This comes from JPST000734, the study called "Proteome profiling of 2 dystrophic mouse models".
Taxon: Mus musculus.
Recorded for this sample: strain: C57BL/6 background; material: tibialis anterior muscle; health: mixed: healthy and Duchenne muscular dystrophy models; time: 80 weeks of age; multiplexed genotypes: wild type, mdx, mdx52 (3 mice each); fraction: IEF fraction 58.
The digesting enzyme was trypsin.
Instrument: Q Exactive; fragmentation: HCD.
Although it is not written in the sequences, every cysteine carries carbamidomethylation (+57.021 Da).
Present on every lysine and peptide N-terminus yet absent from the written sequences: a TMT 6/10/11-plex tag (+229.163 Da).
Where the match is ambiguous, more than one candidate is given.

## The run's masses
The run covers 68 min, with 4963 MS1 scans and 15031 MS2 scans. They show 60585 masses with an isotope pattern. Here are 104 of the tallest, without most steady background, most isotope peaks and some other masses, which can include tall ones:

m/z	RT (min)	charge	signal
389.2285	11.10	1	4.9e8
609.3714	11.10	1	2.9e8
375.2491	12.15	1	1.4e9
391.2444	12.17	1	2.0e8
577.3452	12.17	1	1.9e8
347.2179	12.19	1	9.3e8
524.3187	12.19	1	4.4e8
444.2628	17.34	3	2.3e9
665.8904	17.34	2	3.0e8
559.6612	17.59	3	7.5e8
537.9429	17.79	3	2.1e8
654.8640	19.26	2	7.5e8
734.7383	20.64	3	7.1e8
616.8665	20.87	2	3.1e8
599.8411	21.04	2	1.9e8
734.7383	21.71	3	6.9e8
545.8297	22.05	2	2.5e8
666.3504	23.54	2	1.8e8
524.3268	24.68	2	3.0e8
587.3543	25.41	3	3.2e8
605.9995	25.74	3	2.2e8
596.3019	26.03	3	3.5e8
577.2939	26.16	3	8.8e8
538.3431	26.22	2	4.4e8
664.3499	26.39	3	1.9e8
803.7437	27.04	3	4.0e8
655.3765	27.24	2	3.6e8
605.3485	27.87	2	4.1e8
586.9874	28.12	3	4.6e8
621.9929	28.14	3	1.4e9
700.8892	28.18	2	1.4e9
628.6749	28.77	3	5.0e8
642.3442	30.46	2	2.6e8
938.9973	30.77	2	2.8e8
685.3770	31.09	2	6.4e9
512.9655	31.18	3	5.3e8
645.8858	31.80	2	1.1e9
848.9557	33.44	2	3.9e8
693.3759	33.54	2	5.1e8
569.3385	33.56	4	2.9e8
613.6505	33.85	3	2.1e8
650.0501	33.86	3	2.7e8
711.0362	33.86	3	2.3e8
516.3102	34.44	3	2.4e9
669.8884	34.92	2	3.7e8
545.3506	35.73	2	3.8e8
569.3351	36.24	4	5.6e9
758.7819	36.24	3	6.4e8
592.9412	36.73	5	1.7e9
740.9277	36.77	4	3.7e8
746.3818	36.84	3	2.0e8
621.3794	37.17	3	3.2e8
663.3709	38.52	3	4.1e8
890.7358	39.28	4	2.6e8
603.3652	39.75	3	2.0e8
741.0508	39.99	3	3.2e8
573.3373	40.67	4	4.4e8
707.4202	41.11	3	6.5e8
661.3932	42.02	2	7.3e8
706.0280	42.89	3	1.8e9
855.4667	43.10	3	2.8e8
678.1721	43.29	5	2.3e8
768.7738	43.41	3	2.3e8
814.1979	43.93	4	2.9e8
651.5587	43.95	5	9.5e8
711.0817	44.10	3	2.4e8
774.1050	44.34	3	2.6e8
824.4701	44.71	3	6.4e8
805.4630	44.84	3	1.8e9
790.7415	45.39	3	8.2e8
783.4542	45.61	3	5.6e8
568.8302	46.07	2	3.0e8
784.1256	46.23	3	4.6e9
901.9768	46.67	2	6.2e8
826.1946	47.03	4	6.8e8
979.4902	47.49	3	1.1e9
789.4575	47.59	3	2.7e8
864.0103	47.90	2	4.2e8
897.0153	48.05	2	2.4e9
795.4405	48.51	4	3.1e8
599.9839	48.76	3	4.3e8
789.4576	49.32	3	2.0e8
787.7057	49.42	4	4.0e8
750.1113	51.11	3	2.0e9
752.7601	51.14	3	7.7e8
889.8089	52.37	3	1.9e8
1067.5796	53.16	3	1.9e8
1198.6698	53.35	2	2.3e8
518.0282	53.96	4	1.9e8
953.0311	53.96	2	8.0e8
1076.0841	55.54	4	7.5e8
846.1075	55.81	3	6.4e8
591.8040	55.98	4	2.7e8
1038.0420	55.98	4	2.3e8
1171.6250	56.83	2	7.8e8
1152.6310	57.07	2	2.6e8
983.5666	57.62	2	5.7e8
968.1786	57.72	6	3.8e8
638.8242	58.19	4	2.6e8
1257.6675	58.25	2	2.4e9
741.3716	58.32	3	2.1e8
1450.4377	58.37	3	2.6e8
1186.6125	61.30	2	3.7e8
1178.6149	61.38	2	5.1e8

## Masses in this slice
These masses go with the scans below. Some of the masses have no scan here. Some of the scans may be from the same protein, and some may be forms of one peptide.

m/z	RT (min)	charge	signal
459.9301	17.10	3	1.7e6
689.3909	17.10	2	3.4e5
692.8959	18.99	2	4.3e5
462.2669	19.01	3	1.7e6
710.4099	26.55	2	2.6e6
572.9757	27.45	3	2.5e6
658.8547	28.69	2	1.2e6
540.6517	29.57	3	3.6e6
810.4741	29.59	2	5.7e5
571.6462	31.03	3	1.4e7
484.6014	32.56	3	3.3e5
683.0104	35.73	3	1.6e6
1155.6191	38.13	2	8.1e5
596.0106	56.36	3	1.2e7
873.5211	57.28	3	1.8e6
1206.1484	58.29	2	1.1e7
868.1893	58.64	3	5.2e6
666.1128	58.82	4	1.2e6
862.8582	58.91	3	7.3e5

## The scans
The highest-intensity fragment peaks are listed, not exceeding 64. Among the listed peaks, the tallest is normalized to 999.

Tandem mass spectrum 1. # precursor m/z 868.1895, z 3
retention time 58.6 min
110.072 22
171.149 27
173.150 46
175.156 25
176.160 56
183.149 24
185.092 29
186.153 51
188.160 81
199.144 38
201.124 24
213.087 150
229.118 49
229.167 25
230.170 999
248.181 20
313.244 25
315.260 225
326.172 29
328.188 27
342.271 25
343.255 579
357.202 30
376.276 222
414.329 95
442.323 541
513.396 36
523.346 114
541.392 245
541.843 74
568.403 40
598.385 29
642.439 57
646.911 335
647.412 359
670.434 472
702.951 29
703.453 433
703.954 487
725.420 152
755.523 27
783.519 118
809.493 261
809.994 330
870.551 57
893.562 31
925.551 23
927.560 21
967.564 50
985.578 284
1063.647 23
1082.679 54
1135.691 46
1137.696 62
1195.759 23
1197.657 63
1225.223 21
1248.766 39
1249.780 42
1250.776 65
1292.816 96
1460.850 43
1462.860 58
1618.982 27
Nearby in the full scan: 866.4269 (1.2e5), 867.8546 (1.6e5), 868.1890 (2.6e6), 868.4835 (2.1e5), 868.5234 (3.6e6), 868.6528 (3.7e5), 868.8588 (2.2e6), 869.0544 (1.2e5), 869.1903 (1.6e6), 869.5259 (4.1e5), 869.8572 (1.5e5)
Possible sequences:
#1 LVVEISDPDLPLKW[Oxidation]FK: probable, 90%
Protein: Myosin-binding protein C, fast-type (Mybpc2, Q5XKE0)
Ions assigned: 230.170 -> intact tag; 343.255 -> b1; 442.323 -> b2; 703.954 -> y7^2+ M+1; 670.434 -> b4; 703.453 -> y7^2+; 647.412 -> y6^2+ M+1; 646.911 -> y6^2+; 809.994 -> y9^2+ M+1; 985.578 -> b7; 809.493 -> y9^2+; 541.392 -> b3; 315.260 -> a1; 376.276 -> y1; 725.420 -> y3; 213.087 -> DP internal; 783.519 -> b5; 523.346 -> y2; 1292.816 -> y6; 414.329 -> a2; 541.843 -> y4^2+; 1197.657 -> b9; 870.551 -> b6; 642.439 -> a4; 1082.679 -> y4; 967.564 -> b7-H2O; 229.118 -> VE internal; 568.403 -> PLK internal; 199.144 -> VV internal; 513.396 -> a3; 893.562 -> PDLPLK internal; 185.092 -> DP-CO internal; 598.385 -> y5^2+; 326.172 -> PDL internal; 171.149 -> VV-CO internal; 755.523 -> a5; 328.188 -> VVE internal; 201.124 -> IS internal; 1195.759 -> y5

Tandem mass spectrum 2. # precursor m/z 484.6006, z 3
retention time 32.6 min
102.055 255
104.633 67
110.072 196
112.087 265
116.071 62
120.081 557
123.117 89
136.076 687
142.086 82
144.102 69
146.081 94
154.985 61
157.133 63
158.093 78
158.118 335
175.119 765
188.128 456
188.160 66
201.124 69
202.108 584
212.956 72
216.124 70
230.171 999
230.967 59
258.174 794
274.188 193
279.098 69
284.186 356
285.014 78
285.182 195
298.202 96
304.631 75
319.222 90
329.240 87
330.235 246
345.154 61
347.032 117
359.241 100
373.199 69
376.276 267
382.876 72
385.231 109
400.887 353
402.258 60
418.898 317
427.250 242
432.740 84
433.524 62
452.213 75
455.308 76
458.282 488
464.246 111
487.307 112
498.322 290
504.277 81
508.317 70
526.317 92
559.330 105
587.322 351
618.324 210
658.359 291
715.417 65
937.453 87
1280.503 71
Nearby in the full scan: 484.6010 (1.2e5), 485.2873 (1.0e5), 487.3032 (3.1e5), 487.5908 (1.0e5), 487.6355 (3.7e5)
Possible sequences:
#1 VEEAYDLARR isolated at M+1: secure, 99%
Protein: Proteasome subunit beta type-5 (Psmb5, O55234)
Ions assigned: 230.171 -> intact tag; 258.174 -> y4^2+; 175.119 -> y1; 136.076 -> imm(Y); 458.282 -> b2; 587.322 -> b3; 658.359 -> b4; 112.087 -> imm(R-NH3); 102.055 -> imm(E); 385.231 -> y3-NH3; 559.330 -> a3; 329.240 -> b1; 432.740 -> y7^2+; 158.093 -> y1-NH3; 402.258 -> y3

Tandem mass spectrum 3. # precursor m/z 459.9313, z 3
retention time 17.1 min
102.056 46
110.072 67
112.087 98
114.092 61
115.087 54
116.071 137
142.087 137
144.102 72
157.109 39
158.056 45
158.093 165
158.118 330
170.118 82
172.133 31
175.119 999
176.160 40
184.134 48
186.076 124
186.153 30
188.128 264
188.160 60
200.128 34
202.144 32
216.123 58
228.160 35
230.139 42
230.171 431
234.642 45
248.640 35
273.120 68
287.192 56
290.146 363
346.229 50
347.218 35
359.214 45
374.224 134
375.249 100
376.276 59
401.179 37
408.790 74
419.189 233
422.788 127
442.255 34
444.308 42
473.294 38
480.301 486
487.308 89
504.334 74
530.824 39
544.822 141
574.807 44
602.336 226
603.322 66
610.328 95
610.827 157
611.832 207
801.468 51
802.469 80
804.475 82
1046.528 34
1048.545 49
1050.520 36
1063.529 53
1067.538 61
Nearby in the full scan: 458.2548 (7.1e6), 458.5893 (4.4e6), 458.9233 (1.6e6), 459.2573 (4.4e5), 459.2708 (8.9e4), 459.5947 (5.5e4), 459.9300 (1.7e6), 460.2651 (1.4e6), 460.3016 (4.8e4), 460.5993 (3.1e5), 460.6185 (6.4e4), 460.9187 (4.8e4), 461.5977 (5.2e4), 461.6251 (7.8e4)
Possible sequences:
#1 GSLKDEDR: secure, 99%
Protein: NADH dehydrogenase [ubiquinone] flavoprotein 1, mitochondrial (Ndufv1, Q91YT0)
Ions assigned: 175.119 -> y1; 480.301 -> b5^2+; 230.171 -> intact tag; 290.146 -> y2; 419.189 -> y3; 602.336 -> b7^2+; 158.093 -> y1-NH3; 544.822 -> b6^2+; 374.224 -> b2; 422.788 -> b4^2+; 112.087 -> imm(R-NH3); 487.308 -> b3; 273.120 -> y2-NH3; 287.192 -> b1; 346.229 -> a2; 102.056 -> imm(E); 157.109 -> y1-H2O; 473.294 -> KD internal; 401.179 -> y3-H2O

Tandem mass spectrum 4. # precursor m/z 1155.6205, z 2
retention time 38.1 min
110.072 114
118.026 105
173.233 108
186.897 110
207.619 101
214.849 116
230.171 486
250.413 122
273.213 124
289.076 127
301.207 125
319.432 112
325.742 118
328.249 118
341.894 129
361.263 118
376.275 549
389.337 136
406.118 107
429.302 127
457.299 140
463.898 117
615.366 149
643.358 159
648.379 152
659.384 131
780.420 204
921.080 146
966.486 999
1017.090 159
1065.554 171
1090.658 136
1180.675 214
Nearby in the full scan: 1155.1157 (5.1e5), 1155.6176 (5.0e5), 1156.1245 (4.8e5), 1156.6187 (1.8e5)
Possible sequences: no peptide assigned

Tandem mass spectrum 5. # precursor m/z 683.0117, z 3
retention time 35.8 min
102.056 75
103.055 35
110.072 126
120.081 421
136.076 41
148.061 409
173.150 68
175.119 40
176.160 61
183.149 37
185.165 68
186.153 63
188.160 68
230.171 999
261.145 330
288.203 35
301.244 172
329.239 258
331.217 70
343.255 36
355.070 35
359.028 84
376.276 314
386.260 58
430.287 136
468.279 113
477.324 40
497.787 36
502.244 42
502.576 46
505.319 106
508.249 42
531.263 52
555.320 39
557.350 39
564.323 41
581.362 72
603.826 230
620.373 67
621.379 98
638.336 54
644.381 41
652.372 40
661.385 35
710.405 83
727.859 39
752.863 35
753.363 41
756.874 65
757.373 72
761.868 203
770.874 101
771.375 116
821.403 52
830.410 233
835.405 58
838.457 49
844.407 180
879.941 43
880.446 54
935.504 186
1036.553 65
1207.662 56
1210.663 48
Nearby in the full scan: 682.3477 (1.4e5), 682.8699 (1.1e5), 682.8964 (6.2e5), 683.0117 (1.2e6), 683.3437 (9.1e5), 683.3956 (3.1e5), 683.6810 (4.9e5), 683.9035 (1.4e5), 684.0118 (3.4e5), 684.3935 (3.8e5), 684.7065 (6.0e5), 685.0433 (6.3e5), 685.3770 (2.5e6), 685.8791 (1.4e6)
Possible sequences:
#1 THIEQRPDCSSFVIE: secure, 99%
Protein: Myosin-binding protein C, fast-type (Mybpc2, Q5XKE0)
Ions assigned: 230.171 -> intact tag; 120.081 -> imm(F); 148.061 -> y1; 261.145 -> y2; 603.826 -> b8^2+; 761.868 -> b11-H2O^2+; 844.407 -> b12^2+; 110.072 -> imm(H); 771.375 -> b11^2+ M+1; 468.279 -> b2; 770.874 -> b11^2+; 710.405 -> b4; 102.056 -> imm(E); 581.362 -> b3; 331.217 -> b1; 835.405 -> b12-H2O^2+; 838.457 -> b5; 508.249 -> HIEQ internal; 497.787 -> b6^2+

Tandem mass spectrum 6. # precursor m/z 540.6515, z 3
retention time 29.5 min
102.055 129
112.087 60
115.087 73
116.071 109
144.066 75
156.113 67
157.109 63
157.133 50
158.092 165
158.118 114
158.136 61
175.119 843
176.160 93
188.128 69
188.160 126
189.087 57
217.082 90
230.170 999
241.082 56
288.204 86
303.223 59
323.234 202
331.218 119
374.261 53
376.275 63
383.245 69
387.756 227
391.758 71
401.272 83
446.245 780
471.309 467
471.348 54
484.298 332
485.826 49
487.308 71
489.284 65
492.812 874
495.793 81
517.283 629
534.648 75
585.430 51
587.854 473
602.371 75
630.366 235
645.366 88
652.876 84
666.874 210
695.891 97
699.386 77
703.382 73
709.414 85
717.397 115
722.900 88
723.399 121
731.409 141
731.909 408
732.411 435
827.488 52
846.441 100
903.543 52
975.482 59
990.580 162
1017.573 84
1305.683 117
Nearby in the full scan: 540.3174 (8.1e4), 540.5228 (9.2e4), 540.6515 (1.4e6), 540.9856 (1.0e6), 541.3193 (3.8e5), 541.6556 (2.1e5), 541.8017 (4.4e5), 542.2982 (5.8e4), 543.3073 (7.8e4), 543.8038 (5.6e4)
Possible sequences:
#1 TDAISEEKLR: secure, 99%
Protein: Small COPII coat GTPase SAR1A (Sar1a, P36536)
Ions assigned: 230.170 -> intact tag; 175.119 -> y1; 446.245 -> b2; 517.283 -> b3; 587.854 -> y8^2+; 630.366 -> b4; 387.756 -> y4^2+; 666.874 -> b8^2+; 323.234 -> y3^2+; 158.092 -> y1-NH3; 990.580 -> y6; 102.055 -> imm(E); 331.218 -> b1; 717.397 -> b5; 846.441 -> b6; 217.082 -> SE internal; 645.366 -> y9^2+; 288.204 -> y2; 495.793 -> y6^2+; 699.386 -> b5-H2O; 534.648 -> precursor-H2O^3+; 602.371 -> a4; 703.382 -> SEEK internal; 487.308 -> EK internal; 489.284 -> a3; 157.109 -> y1-H2O; 112.087 -> imm(R-NH3); 975.482 -> b7; 303.223 -> a1; 189.087 -> SE-CO internal; 471.348 -> KL internal; 903.543 -> y5

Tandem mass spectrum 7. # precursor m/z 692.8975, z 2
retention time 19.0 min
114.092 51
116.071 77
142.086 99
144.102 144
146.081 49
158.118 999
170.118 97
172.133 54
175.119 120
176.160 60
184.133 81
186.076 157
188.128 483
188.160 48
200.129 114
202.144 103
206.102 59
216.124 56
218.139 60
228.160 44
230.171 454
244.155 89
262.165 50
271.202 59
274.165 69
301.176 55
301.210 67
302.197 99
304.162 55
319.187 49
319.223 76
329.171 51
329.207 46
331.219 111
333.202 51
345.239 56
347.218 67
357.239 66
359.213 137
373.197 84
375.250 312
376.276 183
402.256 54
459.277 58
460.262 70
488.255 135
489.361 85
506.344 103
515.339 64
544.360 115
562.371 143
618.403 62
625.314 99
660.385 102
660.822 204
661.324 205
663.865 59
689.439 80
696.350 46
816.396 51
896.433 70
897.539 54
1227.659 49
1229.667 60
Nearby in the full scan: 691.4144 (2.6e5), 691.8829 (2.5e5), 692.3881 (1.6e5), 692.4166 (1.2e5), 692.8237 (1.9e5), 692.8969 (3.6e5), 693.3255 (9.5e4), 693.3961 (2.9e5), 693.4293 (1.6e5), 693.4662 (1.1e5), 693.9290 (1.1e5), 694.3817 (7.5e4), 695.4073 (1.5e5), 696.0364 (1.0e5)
Possible sequences:
#1 EEHAAELK: secure, 99%
Protein: GRIP1-associated protein 1 (Gripap1, Q8VD04)
Ions assigned: 230.171 -> intact tag; 376.276 -> y1; 359.213 -> b1; 488.255 -> b2; 331.219 -> a1; 625.314 -> b3; 489.361 -> y2; 689.439 -> y4; 896.433 -> b6; 460.262 -> a2; 618.403 -> y3; 897.539 -> y6; 696.350 -> b4

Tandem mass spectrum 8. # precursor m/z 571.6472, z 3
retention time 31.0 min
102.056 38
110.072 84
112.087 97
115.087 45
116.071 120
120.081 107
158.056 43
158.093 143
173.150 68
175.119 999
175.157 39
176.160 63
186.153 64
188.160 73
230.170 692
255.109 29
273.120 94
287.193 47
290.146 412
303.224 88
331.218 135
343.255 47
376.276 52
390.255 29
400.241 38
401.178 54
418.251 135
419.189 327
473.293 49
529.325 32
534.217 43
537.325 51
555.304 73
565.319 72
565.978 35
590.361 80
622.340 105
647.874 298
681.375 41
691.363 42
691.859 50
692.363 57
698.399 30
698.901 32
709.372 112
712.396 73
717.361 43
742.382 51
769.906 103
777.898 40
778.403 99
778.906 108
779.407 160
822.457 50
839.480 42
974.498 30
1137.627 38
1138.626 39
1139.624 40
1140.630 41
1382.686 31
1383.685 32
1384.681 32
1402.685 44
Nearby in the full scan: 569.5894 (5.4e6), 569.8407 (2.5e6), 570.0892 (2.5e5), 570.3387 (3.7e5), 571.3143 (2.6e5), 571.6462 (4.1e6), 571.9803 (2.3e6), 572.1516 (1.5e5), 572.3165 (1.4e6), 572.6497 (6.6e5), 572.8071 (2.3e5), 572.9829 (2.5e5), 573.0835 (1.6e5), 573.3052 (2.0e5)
Compared with scan 3, this peptide measures about 335.15 Da heavier. The peaks in common include scan 3's y1, y2 and y3. Shifted by that mass, divided by the ion's charge: scan 3's b1 to 622.340 (b4 here), b2 to 709.372 (b5 here), b3 to 822.457 (b6 here), b4^2+ to 590.361 (b7^2+ here), b5^2+ to 647.874 (b8^2+ here).
Possible sequences:
#1 TSFGSLKDEDR: secure, 99%
Protein: NADH dehydrogenase [ubiquinone] flavoprotein 1, mitochondrial (Ndufv1, Q91YT0)
Ions assigned: 175.119 -> y1; 230.170 -> intact tag; 290.146 -> y2; 419.189 -> y3; 647.874 -> b8^2+; 158.093 -> y1-NH3; 418.251 -> b2; 331.218 -> b1; 709.372 -> b5; 120.081 -> imm(F); 622.340 -> b4; 769.906 -> b10^2+; 112.087 -> imm(R-NH3); 273.120 -> y2-NH3; 303.224 -> a1; 590.361 -> b7^2+; 712.396 -> b9^2+; 565.319 -> b3; 692.363 -> y10^2+ M+1; 401.178 -> y3-H2O; 537.325 -> a3; 691.859 -> y10^2+; 822.457 -> b6; 473.293 -> KD internal; 717.361 -> KDED internal; 534.217 -> y4; 691.363 -> b5-H2O; 681.375 -> a5; 400.241 -> b2-H2O; 102.056 -> imm(E); 390.255 -> a2

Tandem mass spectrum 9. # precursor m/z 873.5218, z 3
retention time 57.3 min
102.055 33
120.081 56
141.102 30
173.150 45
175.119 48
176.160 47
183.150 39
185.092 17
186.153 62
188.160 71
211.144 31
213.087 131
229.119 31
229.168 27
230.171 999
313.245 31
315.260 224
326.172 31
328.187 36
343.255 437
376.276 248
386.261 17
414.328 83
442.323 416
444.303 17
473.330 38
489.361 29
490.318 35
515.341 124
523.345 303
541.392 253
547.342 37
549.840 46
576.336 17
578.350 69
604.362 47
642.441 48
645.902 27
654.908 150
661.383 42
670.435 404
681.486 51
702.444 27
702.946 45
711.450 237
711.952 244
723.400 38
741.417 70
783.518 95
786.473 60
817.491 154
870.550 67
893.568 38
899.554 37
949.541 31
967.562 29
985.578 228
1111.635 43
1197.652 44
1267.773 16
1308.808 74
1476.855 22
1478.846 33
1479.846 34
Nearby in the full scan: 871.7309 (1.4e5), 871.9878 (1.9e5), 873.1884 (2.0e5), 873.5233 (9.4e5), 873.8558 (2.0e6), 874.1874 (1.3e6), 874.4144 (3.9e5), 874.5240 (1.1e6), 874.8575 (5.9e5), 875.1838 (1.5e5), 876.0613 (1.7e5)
Against scan 1, this peptide measures about 16.00 Da heavier. The peaks in common include that scan's b3, b4, b5, b6, b7, b9, y1 and y2. Moved by the same mass, divided by the ion's charge: that scan's y3 to 741.417, y4^2+ to 549.840, y6 to 1308.808, y6^2+ to 654.908, y7^2+ to 711.450.
Possible sequences:
#1 LVVEISDPDLPLKW[Dioxidation]FK: probable, 90%
Protein: Myosin-binding protein C, fast-type (Mybpc2, Q5XKE0)
Ions assigned: 230.171 -> intact tag; 343.255 -> b1; 442.323 -> b2; 670.435 -> b4; 523.345 -> y2; 541.392 -> b3; 376.276 -> y1; 711.952 -> y7^2+ M+1; 711.450 -> y7^2+; 985.578 -> b7; 315.260 -> a1; 817.491 -> y9^2+; 654.908 -> y6^2+; 213.087 -> DP internal; 783.518 -> b5; 414.328 -> a2; 1308.808 -> y6; 741.417 -> y3; 870.550 -> b6; 786.473 -> PLKW[Dioxidation] internal; 120.081 -> imm(F); 681.486 -> LPLK internal; 642.441 -> a4; 549.840 -> y4^2+; 1197.652 -> b9; 183.150 -> LP-CO internal; 723.400 -> y3-H2O; 893.568 -> PDLPLK internal; 328.187 -> VVE internal; 102.055 -> imm(E); 211.144 -> LP internal; 229.119 -> VE internal; 326.172 -> PDL internal; 967.562 -> b7-H2O; 576.336 -> KW[Dioxidation] internal; 185.092 -> DP-CO internal

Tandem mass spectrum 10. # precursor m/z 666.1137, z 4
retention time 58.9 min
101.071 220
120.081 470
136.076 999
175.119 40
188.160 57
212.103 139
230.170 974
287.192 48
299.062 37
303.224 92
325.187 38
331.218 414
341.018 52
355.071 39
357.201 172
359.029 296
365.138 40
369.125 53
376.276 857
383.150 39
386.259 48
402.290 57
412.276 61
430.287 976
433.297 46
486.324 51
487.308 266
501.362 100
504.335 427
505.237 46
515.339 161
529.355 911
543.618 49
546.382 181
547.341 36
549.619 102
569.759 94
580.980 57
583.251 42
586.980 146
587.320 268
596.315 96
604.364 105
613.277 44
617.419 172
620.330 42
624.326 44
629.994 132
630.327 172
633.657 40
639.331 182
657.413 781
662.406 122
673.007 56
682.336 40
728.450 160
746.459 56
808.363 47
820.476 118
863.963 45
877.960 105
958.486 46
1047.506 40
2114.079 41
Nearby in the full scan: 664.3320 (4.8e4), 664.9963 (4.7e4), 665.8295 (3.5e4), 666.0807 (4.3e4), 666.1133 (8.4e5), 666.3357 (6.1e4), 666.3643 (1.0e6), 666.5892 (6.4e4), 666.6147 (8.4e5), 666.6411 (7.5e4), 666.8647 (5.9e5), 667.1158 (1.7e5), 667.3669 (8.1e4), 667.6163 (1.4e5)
Possible sequences:
#1 TVVQYSPNLIFSGIEEIQK with a potassium ion in place of a proton (+37.956 Da) (unlocalised): probable, 90%
Protein: Integrin alpha-1 (Itga1, Q3V3R4)
Ions assigned: 136.076 -> imm(Y); 430.287 -> b2; 230.170 -> intact tag; 529.355 -> b3; 376.276 -> y1; 657.413 -> b4; 120.081 -> imm(F); 504.335 -> y2; 331.218 -> b1; 487.308 -> y2-NH3; 101.071 -> imm(Q); 617.419 -> y3; 728.450 -> y4-H2O; 212.103 -> PN internal; 820.476 -> b5; 501.362 -> a3; 303.224 -> a1; 412.276 -> b2-H2O; 402.290 -> a2; 746.459 -> y4; 486.324 -> y2-H2O; 325.187 -> PNL internal

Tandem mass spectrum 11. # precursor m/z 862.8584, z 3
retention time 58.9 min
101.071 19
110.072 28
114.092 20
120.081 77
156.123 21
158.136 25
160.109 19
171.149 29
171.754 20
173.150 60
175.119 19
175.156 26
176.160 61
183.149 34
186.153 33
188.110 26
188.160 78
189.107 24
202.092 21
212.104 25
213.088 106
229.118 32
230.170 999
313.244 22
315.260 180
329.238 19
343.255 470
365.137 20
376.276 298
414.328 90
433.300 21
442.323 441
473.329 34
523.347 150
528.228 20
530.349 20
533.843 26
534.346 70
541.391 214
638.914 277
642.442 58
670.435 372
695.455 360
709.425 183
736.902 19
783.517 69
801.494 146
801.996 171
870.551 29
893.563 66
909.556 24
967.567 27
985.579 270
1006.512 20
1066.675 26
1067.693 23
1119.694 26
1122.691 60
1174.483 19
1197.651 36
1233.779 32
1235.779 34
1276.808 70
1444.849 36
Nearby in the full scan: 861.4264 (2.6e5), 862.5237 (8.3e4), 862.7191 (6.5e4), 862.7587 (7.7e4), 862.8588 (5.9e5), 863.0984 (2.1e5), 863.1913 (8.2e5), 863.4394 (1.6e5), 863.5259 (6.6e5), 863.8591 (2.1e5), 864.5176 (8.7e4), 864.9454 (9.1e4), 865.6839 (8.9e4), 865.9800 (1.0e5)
Against scan 1, the neutral mass is about 15.99 Da lighter. Recurring here: scan 1's b3, b4, b5, b6, b7, b9, y1 and y2. Shifted by that mass, divided by the ion's charge: scan 1's y3 to 709.425, y4 to 1066.675, y4^2+ to 533.843, y6 to 1276.808, y6^2+ to 638.914.
Possible sequences:
#1 LVVEISDPDLPLKWFK: secure, 99%
Protein: Myosin-binding protein C, fast-type (Mybpc2, Q5XKE0)
Ions assigned: 230.170 -> intact tag; 343.255 -> b1; 442.323 -> b2; 670.435 -> b4; 695.455 -> y7^2+; 376.276 -> y1; 638.914 -> y6^2+; 985.579 -> b7; 541.391 -> b3; 709.425 -> y3; 315.260 -> a1; 801.996 -> y9^2+ M+1; 523.347 -> y2; 801.494 -> y9^2+; 213.088 -> DP internal; 414.328 -> a2; 120.081 -> imm(F); 1276.808 -> y6; 783.517 -> b5; 893.563 -> PDLPLK internal; 642.442 -> a4; 1197.651 -> b9; 229.118 -> VE internal; 870.551 -> b6; 967.567 -> b7-H2O; 533.843 -> y4^2+; 1066.675 -> y4

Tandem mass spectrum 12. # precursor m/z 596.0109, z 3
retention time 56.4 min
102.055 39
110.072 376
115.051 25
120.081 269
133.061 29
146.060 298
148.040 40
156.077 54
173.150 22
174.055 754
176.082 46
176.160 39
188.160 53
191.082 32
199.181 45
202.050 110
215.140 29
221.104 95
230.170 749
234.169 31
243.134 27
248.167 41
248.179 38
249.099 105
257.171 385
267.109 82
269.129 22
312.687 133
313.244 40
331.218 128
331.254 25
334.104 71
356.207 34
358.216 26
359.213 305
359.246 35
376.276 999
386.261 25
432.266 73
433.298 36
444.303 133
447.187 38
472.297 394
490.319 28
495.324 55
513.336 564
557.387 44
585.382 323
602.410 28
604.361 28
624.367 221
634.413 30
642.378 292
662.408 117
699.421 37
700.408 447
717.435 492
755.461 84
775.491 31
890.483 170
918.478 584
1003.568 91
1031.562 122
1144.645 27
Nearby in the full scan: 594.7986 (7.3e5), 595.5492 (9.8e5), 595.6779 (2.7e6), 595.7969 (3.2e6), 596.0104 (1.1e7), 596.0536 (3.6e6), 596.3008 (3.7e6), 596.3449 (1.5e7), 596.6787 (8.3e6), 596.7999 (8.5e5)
Possible sequences:
#1 ELIDW[Dioxidation]LIEHK: probable, 90%
Protein: DEP domain-containing mTOR-interacting protein (Deptor, Q570Y9)
Ions assigned: 376.276 -> y1; 230.170 -> intact tag; 918.478 -> b5; 513.336 -> y2; 700.408 -> b4; 472.297 -> b2; 257.171 -> y2^2+; 110.072 -> imm(H); 585.382 -> b3; 359.213 -> b1; 642.378 -> y3; 624.367 -> y3-H2O; 890.483 -> a5; 444.303 -> a2; 312.687 -> y3-H2O^2+; 331.218 -> a1; 1031.562 -> b6; 249.099 -> EH-H2O internal; 1003.568 -> a6; 755.461 -> y4; 267.109 -> EH internal; 334.104 -> DW[Dioxidation] internal; 495.324 -> y2-H2O; 557.387 -> a3; 102.055 -> imm(E); 447.187 -> IDW[Dioxidation] internal; 359.246 -> y1-NH3; 215.140 -> IE-CO internal; 243.134 -> IE internal; 1144.645 -> b7

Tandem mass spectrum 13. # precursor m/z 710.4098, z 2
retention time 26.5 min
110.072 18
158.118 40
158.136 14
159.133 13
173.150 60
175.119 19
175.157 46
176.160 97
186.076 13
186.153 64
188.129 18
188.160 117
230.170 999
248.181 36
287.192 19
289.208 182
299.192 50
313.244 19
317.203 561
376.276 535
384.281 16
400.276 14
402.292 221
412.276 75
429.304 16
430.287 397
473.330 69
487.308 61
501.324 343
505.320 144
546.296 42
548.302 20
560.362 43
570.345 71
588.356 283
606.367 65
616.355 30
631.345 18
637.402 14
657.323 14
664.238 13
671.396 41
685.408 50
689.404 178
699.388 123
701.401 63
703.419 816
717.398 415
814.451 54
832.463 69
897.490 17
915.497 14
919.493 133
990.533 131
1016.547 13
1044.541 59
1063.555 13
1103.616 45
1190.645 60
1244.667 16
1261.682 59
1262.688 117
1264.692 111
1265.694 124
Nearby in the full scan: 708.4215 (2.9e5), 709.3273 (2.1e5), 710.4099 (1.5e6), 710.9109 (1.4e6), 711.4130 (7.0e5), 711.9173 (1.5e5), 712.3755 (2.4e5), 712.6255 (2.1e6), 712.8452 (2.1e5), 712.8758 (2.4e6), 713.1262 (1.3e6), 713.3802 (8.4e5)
Possible sequences:
#1 SIASEPTEK: secure, 99%
Protein: Integrin alpha-1 (Itga1, Q3V3R4)
Ions assigned: 230.170 -> intact tag; 703.419 -> y4; 317.203 -> b1; 376.276 -> y1; 717.398 -> b5; 430.287 -> b2; 501.324 -> b3; 588.356 -> b4; 402.292 -> a2; 289.208 -> a1; 689.404 -> a5; 505.320 -> y2; 919.493 -> y6; 990.533 -> y7; 699.388 -> b5-H2O; 412.276 -> b2-H2O; 570.345 -> b4-H2O; 473.330 -> a3; 832.463 -> y5; 606.367 -> y3; 701.401 -> precursor-H2O^2+; 487.308 -> y2-H2O; 1044.541 -> b8; 814.451 -> b6; 685.408 -> y4-H2O; 1103.616 -> y8; 560.362 -> a4; 897.490 -> b7-H2O; 915.497 -> b7; 1016.547 -> a8

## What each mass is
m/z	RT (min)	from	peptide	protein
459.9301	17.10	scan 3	GSLKDEDR	Ndufv1
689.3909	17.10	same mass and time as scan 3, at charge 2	GSLKDEDR	Ndufv1
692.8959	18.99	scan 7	EEHAAELK	Gripap1
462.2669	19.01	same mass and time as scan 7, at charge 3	EEHAAELK	Gripap1
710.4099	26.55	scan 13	SIASEPTEK	Itga1
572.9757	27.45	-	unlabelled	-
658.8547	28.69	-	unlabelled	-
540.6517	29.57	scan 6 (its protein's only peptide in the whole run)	TDAISEEKLR	Sar1a (rests on one peptide)
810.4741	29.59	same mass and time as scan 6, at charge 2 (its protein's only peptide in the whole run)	TDAISEEKLR	Sar1a (rests on one peptide)
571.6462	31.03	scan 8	TSFGSLKDEDR	Ndufv1
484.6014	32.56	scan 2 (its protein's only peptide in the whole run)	VEEAYDLARR isolated at M+1	Psmb5 (rests on one peptide)
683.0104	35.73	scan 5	THIEQRPDCSSFVIE	Mybpc2
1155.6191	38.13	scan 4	unlabelled	-
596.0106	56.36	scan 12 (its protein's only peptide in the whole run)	ELIDW[Dioxidation]LIEHK	Deptor (rests on one peptide)
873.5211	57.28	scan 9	LVVEISDPDLPLKW[Dioxidation]FK	Mybpc2
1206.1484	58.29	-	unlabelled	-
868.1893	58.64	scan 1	LVVEISDPDLPLKW[Oxidation]FK	Mybpc2
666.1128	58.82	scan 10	TVVQYSPNLIFSGIEEIQK plus a potassium ion in place of a proton (+37.956 Da), site not determined	Itga1
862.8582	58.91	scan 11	LVVEISDPDLPLKWFK	Mybpc2

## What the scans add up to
- Scans 1, 5, 9 and 11: 2 peptides of Myosin-binding protein C, fast-type (Mybpc2, Q5XKE0). These scans cover residues 271-286 and 587-601 of its 1136 residues.
- Scans 3 and 8: 2 peptides of NADH dehydrogenase [ubiquinone] flavoprotein 1, mitochondrial (Ndufv1, Q91YT0). These scans cover residues 30-40 of its 464 residues.
- Scans 10 and 13: 2 peptides of Integrin alpha-1 (Itga1, Q3V3R4). These scans cover residues 329-337 and 856-874 of its 1179 residues.